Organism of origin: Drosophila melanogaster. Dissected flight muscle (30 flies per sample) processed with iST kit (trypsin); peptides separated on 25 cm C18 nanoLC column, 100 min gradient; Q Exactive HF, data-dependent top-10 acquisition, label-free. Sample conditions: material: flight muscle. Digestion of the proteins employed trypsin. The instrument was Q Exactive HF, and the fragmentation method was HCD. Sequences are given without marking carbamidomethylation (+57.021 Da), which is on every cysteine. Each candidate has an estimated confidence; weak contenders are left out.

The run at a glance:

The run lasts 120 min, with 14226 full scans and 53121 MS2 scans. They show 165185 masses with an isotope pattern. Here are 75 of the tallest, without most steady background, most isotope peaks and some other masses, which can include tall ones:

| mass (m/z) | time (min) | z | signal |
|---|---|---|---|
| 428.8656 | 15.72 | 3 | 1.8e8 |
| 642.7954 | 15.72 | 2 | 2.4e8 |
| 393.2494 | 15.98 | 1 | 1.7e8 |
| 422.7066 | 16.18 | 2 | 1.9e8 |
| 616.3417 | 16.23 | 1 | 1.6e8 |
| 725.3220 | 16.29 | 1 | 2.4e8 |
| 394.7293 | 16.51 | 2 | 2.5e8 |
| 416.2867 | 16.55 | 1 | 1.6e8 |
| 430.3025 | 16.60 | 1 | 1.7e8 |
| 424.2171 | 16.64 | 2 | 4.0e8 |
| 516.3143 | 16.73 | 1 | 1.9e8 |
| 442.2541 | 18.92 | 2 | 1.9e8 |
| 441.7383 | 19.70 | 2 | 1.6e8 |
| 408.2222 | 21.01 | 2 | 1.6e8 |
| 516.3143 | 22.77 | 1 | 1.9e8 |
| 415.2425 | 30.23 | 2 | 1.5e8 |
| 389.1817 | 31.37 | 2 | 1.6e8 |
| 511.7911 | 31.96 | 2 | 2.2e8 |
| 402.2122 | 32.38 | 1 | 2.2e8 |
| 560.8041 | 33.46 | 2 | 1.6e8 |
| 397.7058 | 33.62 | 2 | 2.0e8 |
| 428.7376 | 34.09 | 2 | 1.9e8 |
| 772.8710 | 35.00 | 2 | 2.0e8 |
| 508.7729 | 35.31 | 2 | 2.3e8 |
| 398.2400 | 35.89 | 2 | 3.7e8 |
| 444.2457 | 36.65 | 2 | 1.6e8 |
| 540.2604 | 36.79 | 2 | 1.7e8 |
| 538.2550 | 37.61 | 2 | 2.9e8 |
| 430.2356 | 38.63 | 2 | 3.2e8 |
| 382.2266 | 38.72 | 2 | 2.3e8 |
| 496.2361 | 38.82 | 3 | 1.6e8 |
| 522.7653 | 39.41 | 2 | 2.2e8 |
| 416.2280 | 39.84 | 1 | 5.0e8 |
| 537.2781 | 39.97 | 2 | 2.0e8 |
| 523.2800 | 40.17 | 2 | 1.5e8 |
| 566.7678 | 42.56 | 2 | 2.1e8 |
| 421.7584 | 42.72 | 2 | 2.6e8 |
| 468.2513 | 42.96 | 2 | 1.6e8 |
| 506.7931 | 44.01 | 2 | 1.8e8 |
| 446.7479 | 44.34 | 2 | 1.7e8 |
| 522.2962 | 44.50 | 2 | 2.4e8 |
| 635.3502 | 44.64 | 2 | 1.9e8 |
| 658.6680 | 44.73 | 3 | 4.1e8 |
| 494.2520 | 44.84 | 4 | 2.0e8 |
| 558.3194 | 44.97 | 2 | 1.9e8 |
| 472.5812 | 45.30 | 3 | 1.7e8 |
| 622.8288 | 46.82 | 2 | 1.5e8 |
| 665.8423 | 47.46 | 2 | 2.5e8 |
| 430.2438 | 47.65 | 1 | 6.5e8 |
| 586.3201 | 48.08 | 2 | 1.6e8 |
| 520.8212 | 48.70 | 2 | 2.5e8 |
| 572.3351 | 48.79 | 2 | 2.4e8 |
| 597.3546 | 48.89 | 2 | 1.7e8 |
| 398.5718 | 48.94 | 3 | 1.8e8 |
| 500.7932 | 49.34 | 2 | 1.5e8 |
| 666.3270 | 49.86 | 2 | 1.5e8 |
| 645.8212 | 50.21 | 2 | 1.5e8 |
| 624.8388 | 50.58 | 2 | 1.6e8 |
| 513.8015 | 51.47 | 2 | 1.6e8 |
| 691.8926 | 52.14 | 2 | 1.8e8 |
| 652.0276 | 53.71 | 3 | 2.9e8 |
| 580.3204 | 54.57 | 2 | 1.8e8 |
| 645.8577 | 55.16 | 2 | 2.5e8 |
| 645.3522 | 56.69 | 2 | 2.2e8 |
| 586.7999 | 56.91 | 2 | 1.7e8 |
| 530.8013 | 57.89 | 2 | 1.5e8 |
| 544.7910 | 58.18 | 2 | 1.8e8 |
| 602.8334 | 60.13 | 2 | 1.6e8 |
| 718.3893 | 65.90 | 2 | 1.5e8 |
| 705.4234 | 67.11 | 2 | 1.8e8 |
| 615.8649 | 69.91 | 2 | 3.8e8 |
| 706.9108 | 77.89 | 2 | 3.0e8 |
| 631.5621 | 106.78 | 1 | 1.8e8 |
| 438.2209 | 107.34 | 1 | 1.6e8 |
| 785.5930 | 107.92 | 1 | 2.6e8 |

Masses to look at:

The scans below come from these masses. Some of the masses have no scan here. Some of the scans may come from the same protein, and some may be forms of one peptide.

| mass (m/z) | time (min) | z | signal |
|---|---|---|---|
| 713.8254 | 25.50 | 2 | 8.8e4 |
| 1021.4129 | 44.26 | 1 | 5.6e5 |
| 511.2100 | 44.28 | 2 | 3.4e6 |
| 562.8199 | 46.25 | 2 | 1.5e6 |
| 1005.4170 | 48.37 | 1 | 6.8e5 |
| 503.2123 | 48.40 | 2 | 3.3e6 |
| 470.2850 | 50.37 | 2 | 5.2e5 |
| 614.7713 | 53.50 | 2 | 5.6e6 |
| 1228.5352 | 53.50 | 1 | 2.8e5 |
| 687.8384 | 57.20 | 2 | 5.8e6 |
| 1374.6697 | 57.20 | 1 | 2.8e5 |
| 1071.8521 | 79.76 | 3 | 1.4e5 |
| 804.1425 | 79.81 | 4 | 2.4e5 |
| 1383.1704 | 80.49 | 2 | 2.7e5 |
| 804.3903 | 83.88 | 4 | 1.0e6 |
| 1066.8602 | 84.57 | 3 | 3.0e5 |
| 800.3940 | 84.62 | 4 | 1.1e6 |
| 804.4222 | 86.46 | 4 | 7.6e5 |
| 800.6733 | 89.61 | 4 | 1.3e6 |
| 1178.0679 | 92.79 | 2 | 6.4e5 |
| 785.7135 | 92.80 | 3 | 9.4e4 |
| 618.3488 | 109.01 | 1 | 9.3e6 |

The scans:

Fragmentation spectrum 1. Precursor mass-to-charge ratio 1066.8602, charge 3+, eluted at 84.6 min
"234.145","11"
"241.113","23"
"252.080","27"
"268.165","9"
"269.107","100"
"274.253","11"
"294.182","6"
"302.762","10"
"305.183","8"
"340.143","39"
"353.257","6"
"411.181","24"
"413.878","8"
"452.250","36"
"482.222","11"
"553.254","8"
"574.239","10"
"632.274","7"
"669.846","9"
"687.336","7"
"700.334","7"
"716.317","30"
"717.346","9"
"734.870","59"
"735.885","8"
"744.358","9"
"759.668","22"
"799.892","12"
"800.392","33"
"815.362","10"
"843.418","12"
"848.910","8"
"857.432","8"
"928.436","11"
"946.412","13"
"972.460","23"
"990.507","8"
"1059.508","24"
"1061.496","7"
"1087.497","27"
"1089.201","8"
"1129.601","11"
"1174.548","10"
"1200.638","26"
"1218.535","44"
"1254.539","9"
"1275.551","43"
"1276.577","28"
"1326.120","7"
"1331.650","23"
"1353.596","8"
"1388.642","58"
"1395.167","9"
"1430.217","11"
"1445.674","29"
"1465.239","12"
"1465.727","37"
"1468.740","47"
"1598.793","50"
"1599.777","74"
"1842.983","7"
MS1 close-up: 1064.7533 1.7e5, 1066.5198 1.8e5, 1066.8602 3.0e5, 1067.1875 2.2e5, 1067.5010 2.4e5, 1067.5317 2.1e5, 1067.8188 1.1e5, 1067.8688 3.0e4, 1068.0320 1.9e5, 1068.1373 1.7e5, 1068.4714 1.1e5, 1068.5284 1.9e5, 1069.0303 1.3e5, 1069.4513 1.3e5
Explained peaks: 234.145 -> y2; 241.113 -> a2; 268.165 -> internal PLG; 269.107 -> b2; 305.183 -> y3; 340.143 -> b3; 411.181 -> b4; 452.250 -> y4; 574.239 -> b5; 687.336 -> b6; 734.870 -> b14++; 744.358 -> y6; 799.892 -> y14++; 800.392 -> b15++; 843.418 -> b7; 848.910 -> b16++; 857.432 -> y7; 972.460 -> y8; 990.507 -> b19++; 1087.497 -> y9; 1218.535 -> y10; 1388.642 -> y12; 1465.239 -> y27++; 1468.740 -> b14; 1598.793 -> y14; 1599.777 -> b15
Proposed sequence: MHAAYIRPGGVSLDMPLGLMDDIYEFASK via the M+1 peak (99%)
Source protein: Complex I-49kD (ND-49, Q9V4E0)

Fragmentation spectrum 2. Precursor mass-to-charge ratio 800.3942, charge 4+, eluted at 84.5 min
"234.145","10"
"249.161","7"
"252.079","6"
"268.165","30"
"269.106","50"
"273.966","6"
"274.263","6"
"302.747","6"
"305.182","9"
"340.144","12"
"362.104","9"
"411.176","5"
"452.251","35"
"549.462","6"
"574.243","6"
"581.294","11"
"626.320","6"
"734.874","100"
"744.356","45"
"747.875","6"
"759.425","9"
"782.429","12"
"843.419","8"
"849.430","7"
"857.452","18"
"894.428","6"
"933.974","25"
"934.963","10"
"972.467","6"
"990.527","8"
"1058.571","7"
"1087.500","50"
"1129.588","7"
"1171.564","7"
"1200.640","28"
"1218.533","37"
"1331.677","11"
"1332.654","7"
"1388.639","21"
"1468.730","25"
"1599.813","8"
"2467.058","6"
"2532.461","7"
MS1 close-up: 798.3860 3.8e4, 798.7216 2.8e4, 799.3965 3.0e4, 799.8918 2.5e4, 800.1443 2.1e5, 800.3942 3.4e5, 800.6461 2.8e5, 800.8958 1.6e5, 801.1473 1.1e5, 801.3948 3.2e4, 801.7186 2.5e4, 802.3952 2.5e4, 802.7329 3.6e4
Explained peaks: 234.145 -> y2; 268.165 -> internal PLG; 269.106 -> b2; 305.182 -> y3; 340.144 -> b3; 362.104 -> internal MDD; 411.176 -> b4; 452.251 -> y4; 574.243 -> b5; 581.294 -> y5; 734.874 -> b14++; 744.356 -> y6; 843.419 -> b7; 857.452 -> y7; 933.974 -> b18++; 972.467 -> y8; 990.527 -> b19++; 1087.500 -> y9; 1218.533 -> y10; 1388.639 -> y12; 1468.730 -> b14
Proposed sequence: MHAAYIRPGGVSLDMPLGLMDDIYEFASK via the M+1 peak (99%)
Source protein: Complex I-49kD (ND-49, Q9V4E0)

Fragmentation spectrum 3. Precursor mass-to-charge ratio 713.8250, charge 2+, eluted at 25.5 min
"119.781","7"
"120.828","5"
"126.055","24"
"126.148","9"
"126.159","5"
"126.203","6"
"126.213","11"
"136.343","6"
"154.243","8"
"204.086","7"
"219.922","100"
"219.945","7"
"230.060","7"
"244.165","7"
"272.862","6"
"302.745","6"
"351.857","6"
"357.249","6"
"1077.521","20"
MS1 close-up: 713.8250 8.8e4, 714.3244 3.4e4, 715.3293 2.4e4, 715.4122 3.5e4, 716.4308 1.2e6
Explained peaks: none
Proposed sequence: none found

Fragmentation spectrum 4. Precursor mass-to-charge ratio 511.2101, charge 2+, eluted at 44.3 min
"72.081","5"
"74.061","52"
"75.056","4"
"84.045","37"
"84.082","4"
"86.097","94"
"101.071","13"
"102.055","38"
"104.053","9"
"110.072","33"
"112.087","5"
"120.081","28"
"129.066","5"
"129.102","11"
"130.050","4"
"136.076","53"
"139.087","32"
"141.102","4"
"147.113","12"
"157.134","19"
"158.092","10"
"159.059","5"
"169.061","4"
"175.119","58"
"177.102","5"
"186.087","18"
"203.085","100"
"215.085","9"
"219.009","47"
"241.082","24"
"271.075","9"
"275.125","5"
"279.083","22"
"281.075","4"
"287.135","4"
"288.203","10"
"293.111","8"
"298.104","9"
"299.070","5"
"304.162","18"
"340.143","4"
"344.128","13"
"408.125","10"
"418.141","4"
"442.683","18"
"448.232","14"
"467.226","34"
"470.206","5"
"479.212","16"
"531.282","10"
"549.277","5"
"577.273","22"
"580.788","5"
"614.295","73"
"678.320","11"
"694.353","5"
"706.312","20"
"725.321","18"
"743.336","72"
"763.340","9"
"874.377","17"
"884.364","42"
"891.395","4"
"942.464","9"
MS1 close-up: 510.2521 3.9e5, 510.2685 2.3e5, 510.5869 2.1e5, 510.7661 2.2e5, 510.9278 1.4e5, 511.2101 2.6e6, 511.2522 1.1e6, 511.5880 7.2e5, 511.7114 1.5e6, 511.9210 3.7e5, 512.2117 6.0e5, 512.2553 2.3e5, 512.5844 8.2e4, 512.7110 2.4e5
Explained peaks: 84.045 -> imm. E-H2O; 102.055 -> imm. E; 104.053 -> imm. M; 112.087 -> imm. R-NH3; 120.081 -> imm. F; 136.076 -> imm. Y; 158.092 -> y1-NH3; 175.119 -> y1; 215.085 -> b2-CH4SO; 279.083 -> b2; 287.135 -> y2-NH3; 304.162 -> y2; 344.128 -> b3-CH4SO; 408.125 -> b3; 467.226 -> y3; 479.212 -> p-CH4SO++; 614.295 -> y4; 725.321 -> y5-H2O; 743.336 -> y5; 874.377 -> y6
Proposed sequence: M[Oxidation]MEFYER (95%)
Source protein: Complex I-49kD (ND-49, Q9V4E0)

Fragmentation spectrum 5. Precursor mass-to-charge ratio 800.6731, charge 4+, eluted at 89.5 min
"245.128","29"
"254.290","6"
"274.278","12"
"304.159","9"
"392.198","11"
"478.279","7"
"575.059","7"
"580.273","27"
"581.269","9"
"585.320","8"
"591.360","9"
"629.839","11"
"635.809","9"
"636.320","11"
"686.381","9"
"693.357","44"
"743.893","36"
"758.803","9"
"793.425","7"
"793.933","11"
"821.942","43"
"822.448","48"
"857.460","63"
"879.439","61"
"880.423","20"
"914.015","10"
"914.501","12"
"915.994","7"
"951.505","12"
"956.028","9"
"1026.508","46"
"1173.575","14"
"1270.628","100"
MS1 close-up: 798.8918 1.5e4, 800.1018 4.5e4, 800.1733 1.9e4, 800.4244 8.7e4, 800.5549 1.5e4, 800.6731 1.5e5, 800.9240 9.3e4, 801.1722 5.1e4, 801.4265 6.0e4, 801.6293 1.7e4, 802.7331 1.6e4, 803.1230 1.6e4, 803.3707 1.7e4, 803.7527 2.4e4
Explained peaks: 245.128 -> internal PF; 304.159 -> y2; 392.198 -> internal PFF; 478.279 -> b4; 580.273 -> y4; 585.320 -> b11-H2O++; 591.360 -> b5; 629.839 -> b12++; 635.809 -> y9++; 686.381 -> b13++; 693.357 -> y5; 743.893 -> b14++; 821.942 -> b16++; 822.448 -> b16++ isotope; 857.460 -> b17++; 879.439 -> y6; 914.015 -> b18++; 956.028 -> b19-NH3++; 1026.508 -> y7; 1173.575 -> y8; 1270.628 -> y9
Proposed sequence: ILNHIMAVGTHALDVGALTPFFWLFEER via the M+2 peak (99%)
Source protein: Complex I-49kD (ND-49, Q9V4E0)

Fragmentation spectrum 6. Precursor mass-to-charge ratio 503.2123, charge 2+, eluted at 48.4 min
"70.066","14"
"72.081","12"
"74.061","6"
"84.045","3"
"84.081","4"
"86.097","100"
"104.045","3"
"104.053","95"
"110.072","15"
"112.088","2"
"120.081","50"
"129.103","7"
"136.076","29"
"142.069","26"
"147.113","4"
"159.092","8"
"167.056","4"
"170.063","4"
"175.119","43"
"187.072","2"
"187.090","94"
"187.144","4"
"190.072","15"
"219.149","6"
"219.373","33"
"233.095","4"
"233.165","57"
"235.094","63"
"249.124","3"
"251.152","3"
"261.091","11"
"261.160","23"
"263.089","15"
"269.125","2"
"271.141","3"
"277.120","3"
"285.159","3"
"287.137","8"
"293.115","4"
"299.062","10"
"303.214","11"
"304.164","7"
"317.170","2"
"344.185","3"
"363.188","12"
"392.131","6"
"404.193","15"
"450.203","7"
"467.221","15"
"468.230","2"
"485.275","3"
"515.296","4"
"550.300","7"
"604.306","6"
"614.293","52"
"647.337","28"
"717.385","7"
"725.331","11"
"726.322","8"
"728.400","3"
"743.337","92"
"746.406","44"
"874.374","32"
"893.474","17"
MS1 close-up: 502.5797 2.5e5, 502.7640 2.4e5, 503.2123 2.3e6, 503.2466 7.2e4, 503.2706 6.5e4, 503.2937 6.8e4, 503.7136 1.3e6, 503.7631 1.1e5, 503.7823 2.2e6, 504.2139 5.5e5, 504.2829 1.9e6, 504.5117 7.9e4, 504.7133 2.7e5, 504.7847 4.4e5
Against scan 4, the neutral mass is about 16.00 Da lighter. Shared peaks include that scan's y1, y2, y3, y4, y5 and y6. Shifted by that mass: that scan's b2 to 263.089, b3 to 392.131.
Explained peaks: 84.045 -> imm. E-H2O; 104.053 -> imm. M; 112.088 -> imm. R-NH3; 120.081 -> imm. F; 136.076 -> imm. Y; 175.119 -> y1; 233.095 -> internal ME-CO; 235.094 -> a2; 249.124 -> internal EF-CO; 261.091 -> internal ME; 263.089 -> b2; 277.120 -> internal EF; 287.137 -> y2-NH3; 293.115 -> internal YE; 304.164 -> y2; 392.131 -> b3; 450.203 -> y3-NH3; 467.221 -> y3; 614.293 -> y4; 725.331 -> y5-H2O; 743.337 -> y5; 874.374 -> y6
Proposed sequence: MMEFYER (99%)
Source protein: Complex I-49kD (ND-49, Q9V4E0)
Another precursor seems to contribute: IFVGNLTDK [z=2] - 147.113 -> y1; 261.160 -> b2; 363.188 -> y3; 647.337 -> y6; 746.406 -> y7; 893.474 -> y8

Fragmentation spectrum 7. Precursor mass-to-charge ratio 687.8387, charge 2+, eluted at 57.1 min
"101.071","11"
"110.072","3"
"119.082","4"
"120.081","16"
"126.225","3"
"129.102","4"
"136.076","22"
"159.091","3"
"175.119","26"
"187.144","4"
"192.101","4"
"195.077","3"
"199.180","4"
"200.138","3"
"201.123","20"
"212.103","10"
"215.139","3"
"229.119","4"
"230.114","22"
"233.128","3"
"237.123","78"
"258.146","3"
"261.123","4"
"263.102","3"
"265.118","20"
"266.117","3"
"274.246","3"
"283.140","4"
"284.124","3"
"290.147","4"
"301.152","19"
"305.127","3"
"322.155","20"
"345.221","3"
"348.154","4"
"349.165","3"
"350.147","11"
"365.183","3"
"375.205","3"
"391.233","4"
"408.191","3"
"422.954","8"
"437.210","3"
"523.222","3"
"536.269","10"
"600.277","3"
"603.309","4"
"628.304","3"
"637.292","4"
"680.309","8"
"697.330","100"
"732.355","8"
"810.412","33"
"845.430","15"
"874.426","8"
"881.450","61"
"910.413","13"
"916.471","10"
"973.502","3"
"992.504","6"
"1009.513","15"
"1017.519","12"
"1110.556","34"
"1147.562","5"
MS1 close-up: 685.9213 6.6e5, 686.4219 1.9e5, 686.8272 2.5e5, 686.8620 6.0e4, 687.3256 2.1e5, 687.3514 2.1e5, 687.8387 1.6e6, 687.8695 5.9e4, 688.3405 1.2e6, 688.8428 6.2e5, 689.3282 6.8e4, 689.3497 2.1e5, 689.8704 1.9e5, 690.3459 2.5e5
Explained peaks: 101.071 -> imm. Q; 120.081 -> imm. F; 136.076 -> imm. Y; 175.119 -> y1; 212.103 -> internal TQ-H2O; 230.114 -> internal TQ; 233.128 -> internal PY-CO; 237.123 -> a2; 261.123 -> internal PY; 263.102 -> internal FD; 265.118 -> b2; 283.140 -> internal TQA-H2O; 290.147 -> y2; 301.152 -> internal TQA; 348.154 -> b3-H2O; 349.165 -> y5++; 408.191 -> internal PYF; 437.210 -> y3; 523.222 -> internal PYFD; 600.277 -> y4; 628.304 -> y10-H2O++; 680.309 -> y5-NH3; 697.330 -> y5; 810.412 -> y6; 881.450 -> y7; 1009.513 -> y8; 1110.556 -> y9
Proposed sequence: TYTQALPYFDR (99%)
Source protein: Complex I-49kD (ND-49, Q9V4E0)

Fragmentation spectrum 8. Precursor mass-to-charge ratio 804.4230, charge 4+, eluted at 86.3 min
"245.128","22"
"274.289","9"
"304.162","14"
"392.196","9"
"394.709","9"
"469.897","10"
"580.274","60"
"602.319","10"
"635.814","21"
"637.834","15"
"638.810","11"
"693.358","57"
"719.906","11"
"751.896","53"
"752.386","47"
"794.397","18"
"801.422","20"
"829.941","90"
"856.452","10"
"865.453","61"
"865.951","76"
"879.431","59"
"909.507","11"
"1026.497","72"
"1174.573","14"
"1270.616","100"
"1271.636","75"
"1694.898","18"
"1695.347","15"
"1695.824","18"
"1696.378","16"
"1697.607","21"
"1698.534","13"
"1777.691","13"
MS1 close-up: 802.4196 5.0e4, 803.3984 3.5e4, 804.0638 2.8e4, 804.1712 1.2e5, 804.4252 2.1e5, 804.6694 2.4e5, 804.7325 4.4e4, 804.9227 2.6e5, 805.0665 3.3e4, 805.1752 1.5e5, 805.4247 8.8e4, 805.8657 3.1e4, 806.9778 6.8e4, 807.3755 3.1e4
Explained peaks: 245.128 -> internal PF; 304.162 -> y2; 392.196 -> internal PFF; 580.274 -> y4; 602.319 -> b11++; 635.814 -> y9++; 637.834 -> b12++; 693.358 -> y5; 751.896 -> b14++; 801.422 -> b15++; 829.941 -> b16++; 856.452 -> y14++; 865.453 -> b17++; 865.951 -> b17++ isotope; 879.431 -> y6; 1026.497 -> y7; 1270.616 -> y9
Proposed sequence: ILNHIM[Oxidation]AVGTHALDVGALTPFFWLFEER via the M+1 peak (90%)
Source protein: Complex I-49kD (ND-49, Q9V4E0)

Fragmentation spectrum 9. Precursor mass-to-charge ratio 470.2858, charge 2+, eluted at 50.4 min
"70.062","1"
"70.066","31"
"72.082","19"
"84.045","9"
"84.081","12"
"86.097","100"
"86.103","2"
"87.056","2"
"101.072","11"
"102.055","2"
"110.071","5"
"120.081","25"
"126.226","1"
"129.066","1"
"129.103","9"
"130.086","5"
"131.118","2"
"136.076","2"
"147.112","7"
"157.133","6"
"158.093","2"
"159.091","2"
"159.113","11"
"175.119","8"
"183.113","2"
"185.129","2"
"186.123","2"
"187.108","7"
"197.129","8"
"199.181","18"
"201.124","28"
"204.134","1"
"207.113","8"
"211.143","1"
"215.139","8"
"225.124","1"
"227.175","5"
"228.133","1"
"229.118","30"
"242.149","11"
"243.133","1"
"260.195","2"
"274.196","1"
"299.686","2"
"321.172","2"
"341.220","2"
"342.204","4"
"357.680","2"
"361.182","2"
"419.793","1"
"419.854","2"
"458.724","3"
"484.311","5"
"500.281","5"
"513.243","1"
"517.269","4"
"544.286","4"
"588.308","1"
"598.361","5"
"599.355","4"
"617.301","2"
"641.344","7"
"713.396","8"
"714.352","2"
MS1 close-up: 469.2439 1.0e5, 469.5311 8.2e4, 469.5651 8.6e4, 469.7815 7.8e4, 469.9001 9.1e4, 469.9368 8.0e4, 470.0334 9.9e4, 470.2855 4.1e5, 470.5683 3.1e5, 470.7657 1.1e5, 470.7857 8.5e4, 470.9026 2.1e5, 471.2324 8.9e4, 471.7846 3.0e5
Explained peaks: 70.066 -> imm. P; 72.082 -> imm. V; 84.045 -> imm. E-H2O; 86.097 -> imm. L/I; 87.056 -> imm. N; 102.055 -> imm. E; 158.093 -> y1-NH3; 175.119 -> y1; 197.129 -> internal VP; 199.181 -> a2; 201.124 -> internal VE-CO; 227.175 -> b2; 228.133 -> internal LN; 229.118 -> internal VE; 341.220 -> b3; 500.281 -> y4; 599.355 -> y5; 713.396 -> y6
Proposed sequence: LLNVEVPR (95%)
Source protein: a variant or close relative of Complex I-49kD (ND-49, Q9V4E0)

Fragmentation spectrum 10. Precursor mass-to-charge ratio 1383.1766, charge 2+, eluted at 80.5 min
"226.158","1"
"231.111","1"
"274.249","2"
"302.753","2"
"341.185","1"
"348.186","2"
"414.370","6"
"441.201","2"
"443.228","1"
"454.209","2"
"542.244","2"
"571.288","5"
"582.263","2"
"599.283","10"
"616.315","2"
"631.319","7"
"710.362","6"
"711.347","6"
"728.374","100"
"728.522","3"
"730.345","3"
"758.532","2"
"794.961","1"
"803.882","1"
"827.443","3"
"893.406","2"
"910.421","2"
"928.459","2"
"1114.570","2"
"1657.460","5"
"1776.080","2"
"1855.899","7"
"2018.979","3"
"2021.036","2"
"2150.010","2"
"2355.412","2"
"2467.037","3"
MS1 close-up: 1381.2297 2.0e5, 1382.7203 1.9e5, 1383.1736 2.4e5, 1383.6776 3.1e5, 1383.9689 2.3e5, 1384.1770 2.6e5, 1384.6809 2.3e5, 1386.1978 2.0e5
Explained peaks: 348.186 -> y3; 441.201 -> internal PDEV; 542.244 -> internal PDEVT; 582.263 -> internal PPWNS; 599.283 -> b6-NH3; 616.315 -> b6; 631.319 -> y5; 710.362 -> y6-H2O; 711.347 -> y6-NH3; 728.374 -> y6; 827.443 -> y7; 910.421 -> b8; 928.459 -> y16++; 1114.570 -> y9; 1855.899 -> y16; 2018.979 -> y17; 2150.010 -> y18
Proposed sequence: QFSGPVMYPDEVTSLWTVPPWNSK (90%)
Source protein: Complex I-49kD (ND-49, Q9V4E0)

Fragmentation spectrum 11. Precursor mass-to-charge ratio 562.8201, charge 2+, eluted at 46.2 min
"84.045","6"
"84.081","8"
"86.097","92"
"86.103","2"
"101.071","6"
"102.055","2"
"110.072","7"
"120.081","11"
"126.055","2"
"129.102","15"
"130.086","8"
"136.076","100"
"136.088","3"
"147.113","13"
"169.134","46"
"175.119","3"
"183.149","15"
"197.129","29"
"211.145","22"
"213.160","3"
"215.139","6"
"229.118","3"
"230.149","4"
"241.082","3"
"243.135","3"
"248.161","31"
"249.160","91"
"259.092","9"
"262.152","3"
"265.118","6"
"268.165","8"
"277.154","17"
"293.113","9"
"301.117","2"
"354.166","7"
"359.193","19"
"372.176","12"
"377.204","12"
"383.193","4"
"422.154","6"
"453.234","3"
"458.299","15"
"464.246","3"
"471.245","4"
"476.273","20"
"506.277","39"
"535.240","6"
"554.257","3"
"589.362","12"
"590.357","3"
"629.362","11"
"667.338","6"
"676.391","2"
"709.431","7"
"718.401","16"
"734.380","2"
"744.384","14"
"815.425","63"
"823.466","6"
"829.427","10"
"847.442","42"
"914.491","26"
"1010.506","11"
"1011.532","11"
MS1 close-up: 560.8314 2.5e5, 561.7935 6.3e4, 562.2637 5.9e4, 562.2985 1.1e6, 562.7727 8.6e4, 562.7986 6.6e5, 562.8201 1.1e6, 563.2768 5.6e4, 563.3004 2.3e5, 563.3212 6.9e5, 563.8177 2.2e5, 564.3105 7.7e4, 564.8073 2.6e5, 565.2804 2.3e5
Explained peaks: 84.081 -> imm. K-NH3; 86.097 -> imm. L/I; 129.102 -> y1-H2O; 130.086 -> y1-NH3; 147.113 -> y1; 183.149 -> a2; 211.145 -> b2; 230.149 -> y2-H2O; 248.161 -> y2; 268.165 -> internal PVA; 383.193 -> internal PVAD; 458.299 -> y4; 506.277 -> y10++; 554.257 -> internal PVADGN; 629.362 -> y6; 667.338 -> b7; 744.384 -> y7; 815.425 -> y8; 914.491 -> y9; 1011.532 -> y10
Proposed sequence: IPVADGNPLTK (99%)
Source protein: very-long-chain enoyl-CoA reductase (Sc2-RA, B6IDR5)
Another precursor seems to contribute: LYEEIVETK [z=2] - 277.154 -> b2; 377.204 -> y3; 476.273 -> y4; 535.240 -> b4; 718.401 -> y6; 847.442 -> y7; 1010.506 -> y8

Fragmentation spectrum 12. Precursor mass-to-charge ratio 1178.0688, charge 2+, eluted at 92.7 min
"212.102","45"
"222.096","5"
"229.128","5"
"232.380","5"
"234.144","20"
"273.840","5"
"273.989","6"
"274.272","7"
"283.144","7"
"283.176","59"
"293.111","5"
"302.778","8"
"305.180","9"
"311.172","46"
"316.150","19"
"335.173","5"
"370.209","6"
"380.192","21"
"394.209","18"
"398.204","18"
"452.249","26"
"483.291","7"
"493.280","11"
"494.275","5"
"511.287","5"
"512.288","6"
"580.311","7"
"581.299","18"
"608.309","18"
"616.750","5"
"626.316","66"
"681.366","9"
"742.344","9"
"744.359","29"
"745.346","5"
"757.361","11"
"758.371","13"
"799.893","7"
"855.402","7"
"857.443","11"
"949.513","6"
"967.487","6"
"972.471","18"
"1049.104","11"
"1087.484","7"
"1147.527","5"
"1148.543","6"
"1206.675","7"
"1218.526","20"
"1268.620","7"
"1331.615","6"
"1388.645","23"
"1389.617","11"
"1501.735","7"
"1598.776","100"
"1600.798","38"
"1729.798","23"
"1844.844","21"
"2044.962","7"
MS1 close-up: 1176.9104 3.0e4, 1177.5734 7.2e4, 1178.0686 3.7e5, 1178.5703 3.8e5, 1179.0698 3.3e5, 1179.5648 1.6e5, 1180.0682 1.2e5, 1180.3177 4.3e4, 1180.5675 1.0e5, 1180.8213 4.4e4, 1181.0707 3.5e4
Explained peaks: 212.102 -> b3; 234.144 -> y2; 283.176 -> a4; 293.111 -> internal YE; 305.180 -> y3; 311.172 -> b4; 316.150 -> internal SLD; 370.209 -> a5; 380.192 -> b5-H2O; 398.204 -> b5; 452.249 -> y4; 483.291 -> a6; 493.280 -> b6-H2O; 511.287 -> b6; 512.288 -> internal PLGLM; 581.299 -> y5; 608.309 -> b7-H2O; 626.316 -> b7; 744.359 -> y6; 757.361 -> b8; 799.893 -> y14++; 857.443 -> y7; 967.487 -> b10; 972.471 -> y8; 1087.484 -> y9; 1218.526 -> y10; 1268.620 -> b13; 1331.615 -> y11; 1388.645 -> y12; 1501.735 -> y13; 1598.776 -> y14; 1729.798 -> y15; 1844.844 -> y16; 2044.962 -> y18
Proposed sequence: PGGVSLDMPLGLMDDIYEFASK (99%)
Source protein: Complex I-49kD (ND-49, Q9V4E0)

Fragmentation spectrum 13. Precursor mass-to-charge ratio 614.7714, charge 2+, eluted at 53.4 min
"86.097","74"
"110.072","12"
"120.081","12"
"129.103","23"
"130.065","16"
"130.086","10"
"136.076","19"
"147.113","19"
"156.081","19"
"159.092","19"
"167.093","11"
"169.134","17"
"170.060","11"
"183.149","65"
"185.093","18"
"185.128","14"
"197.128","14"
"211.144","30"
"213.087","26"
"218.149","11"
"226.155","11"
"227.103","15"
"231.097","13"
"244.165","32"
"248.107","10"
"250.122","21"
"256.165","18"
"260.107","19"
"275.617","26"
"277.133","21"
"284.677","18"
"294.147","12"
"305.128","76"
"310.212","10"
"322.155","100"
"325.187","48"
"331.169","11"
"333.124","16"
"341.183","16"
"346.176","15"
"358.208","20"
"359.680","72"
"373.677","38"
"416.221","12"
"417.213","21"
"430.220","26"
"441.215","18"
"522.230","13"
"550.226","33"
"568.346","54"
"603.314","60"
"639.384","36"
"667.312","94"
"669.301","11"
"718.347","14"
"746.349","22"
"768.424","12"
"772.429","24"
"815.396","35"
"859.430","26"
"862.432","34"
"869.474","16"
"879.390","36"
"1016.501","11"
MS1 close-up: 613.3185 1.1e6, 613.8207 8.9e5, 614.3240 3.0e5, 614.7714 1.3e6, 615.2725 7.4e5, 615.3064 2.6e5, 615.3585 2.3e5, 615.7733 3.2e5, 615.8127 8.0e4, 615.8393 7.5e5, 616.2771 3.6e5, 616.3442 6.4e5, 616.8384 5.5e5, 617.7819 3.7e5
Explained peaks: 120.081 -> imm. F; 129.103 -> y1-H2O; 130.086 -> y1-NH3; 136.076 -> imm. Y; 147.113 -> y1; 159.092 -> imm. W; 294.147 -> y2; 322.155 -> a2; 441.215 -> y3; 603.314 -> y5-CH4SO; 667.312 -> y5; 815.396 -> y7-CH4SO; 879.390 -> y7
Proposed sequence: WYPDPEFM[Oxidation]K (99%)
Source protein: Complex I-49kD (ND-49, Q9V4E0)

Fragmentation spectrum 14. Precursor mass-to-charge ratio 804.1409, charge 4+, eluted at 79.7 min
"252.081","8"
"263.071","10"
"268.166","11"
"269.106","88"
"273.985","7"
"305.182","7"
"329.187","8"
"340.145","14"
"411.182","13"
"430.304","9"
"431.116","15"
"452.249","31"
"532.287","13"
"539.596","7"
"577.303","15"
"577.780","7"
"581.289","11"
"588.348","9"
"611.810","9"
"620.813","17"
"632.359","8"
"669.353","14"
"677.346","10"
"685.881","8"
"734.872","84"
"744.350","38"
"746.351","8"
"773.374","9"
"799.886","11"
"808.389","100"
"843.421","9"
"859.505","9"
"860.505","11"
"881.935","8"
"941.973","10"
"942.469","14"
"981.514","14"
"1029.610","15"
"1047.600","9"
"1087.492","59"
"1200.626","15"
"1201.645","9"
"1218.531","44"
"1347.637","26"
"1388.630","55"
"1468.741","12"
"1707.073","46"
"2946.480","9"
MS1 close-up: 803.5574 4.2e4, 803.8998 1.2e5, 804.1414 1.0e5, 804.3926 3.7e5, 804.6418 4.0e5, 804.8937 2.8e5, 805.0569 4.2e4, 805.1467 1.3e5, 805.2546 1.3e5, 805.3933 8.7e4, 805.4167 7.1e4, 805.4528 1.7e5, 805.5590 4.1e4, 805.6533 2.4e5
Compared with scan 12, the neutral mass is about 858.41 Da heavier. The peaks in common include that scan's y3, y4, y5, y6, y9, y10, y12 and y14++.
Explained peaks: 263.071 -> internal DM[Oxidation]; 268.166 -> internal PLG; 269.106 -> b2; 305.182 -> y3; 340.145 -> b3; 411.182 -> b4; 452.249 -> y4; 577.303 -> b11++; 581.289 -> y5; 611.810 -> b12-H2O++; 620.813 -> b12++; 677.346 -> b13++; 734.872 -> b14++; 744.350 -> y6; 799.886 -> y14++; 808.389 -> b15++; 843.421 -> b7; 941.973 -> b18++; 942.469 -> b18++ isotope; 1087.492 -> y9; 1218.531 -> y10; 1388.630 -> y12; 1468.741 -> b14
Proposed sequence: MHAAYIRPGGVSLDM[Oxidation]PLGLMDDIYEFASK (99%)
Source protein: Complex I-49kD (ND-49, Q9V4E0)

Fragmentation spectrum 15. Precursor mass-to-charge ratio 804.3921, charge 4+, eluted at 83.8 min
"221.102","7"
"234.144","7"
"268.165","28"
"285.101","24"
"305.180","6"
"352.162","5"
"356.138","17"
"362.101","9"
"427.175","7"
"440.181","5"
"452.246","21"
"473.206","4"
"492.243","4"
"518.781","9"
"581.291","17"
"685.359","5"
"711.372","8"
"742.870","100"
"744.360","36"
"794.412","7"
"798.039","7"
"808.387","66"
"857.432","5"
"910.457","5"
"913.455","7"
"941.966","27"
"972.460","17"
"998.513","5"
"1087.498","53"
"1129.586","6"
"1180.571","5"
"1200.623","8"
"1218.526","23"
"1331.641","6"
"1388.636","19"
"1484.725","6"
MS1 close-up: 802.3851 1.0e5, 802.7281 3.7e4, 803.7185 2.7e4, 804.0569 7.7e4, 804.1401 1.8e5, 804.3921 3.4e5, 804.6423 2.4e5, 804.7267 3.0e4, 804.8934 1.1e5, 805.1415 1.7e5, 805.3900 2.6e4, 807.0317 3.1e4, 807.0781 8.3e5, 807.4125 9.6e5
Explained peaks: 221.102 -> b2-CH4SO; 234.144 -> y2; 268.165 -> internal PLG; 285.101 -> b2; 305.180 -> y3; 352.162 -> b6++; 356.138 -> b3; 362.101 -> internal MDD; 427.175 -> b4; 440.181 -> internal YEF; 452.246 -> y4; 581.291 -> y5; 685.359 -> b13++; 742.870 -> b14++; 744.360 -> y6; 808.387 -> b15++; 857.432 -> y7; 913.455 -> b17++; 941.966 -> b18++; 972.460 -> y8; 998.513 -> b19++; 1087.498 -> y9; 1218.526 -> y10; 1331.641 -> y11; 1388.636 -> y12; 1484.725 -> b14
Proposed sequence: M[Oxidation]HAAYIRPGGVSLDMPLGLMDDIYEFASK via the M+1 peak (99%)
Source protein: Complex I-49kD (ND-49, Q9V4E0)

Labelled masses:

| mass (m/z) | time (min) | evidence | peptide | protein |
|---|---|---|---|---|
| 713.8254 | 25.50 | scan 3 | no label | - |
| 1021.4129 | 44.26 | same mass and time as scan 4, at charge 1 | M[Oxidation]MEFYER | ND-49 |
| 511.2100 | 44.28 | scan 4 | M[Oxidation]MEFYER | ND-49 |
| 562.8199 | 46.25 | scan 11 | IPVADGNPLTK | Sc2-RA |
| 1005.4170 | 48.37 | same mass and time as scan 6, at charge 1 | MMEFYER | ND-49 |
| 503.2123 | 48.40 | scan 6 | MMEFYER | ND-49 |
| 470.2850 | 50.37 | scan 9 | LLNVEVPR | a variant or close relative of ND-49 |
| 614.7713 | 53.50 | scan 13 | WYPDPEFM[Oxidation]K | ND-49 |
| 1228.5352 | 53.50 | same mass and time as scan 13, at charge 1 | WYPDPEFM[Oxidation]K | ND-49 |
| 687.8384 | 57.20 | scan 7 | TYTQALPYFDR | ND-49 |
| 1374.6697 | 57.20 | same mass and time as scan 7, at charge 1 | TYTQALPYFDR | ND-49 |
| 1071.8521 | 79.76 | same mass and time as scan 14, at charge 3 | MHAAYIRPGGVSLDM[Oxidation]PLGLMDDIYEFASK | ND-49 |
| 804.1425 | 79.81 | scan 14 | MHAAYIRPGGVSLDM[Oxidation]PLGLMDDIYEFASK | ND-49 |
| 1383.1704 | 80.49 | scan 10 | QFSGPVMYPDEVTSLWTVPPWNSK | ND-49 |
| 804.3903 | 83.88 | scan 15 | M[Oxidation]HAAYIRPGGVSLDMPLGLMDDIYEFASK via the M+1 peak | ND-49 |
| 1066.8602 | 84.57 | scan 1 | MHAAYIRPGGVSLDMPLGLMDDIYEFASK via the M+1 peak | ND-49 |
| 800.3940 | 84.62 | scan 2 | MHAAYIRPGGVSLDMPLGLMDDIYEFASK via the M+1 peak | ND-49 |
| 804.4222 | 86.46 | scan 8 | ILNHIM[Oxidation]AVGTHALDVGALTPFFWLFEER via the M+1 peak | ND-49 |
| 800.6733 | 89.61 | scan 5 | ILNHIMAVGTHALDVGALTPFFWLFEER via the M+2 peak | ND-49 |
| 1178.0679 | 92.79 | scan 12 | PGGVSLDMPLGLMDDIYEFASK | ND-49 |
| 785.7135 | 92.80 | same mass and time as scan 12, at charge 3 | PGGVSLDMPLGLMDDIYEFASK | ND-49 |
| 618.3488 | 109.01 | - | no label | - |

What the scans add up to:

- Scans 1, 2, 4, 5, 6, 7, 8, 9, 10, 12, 13, 14 and 15: 8 peptides of Complex I-49kD (ND-49, Q9V4E0) or of its close relatives.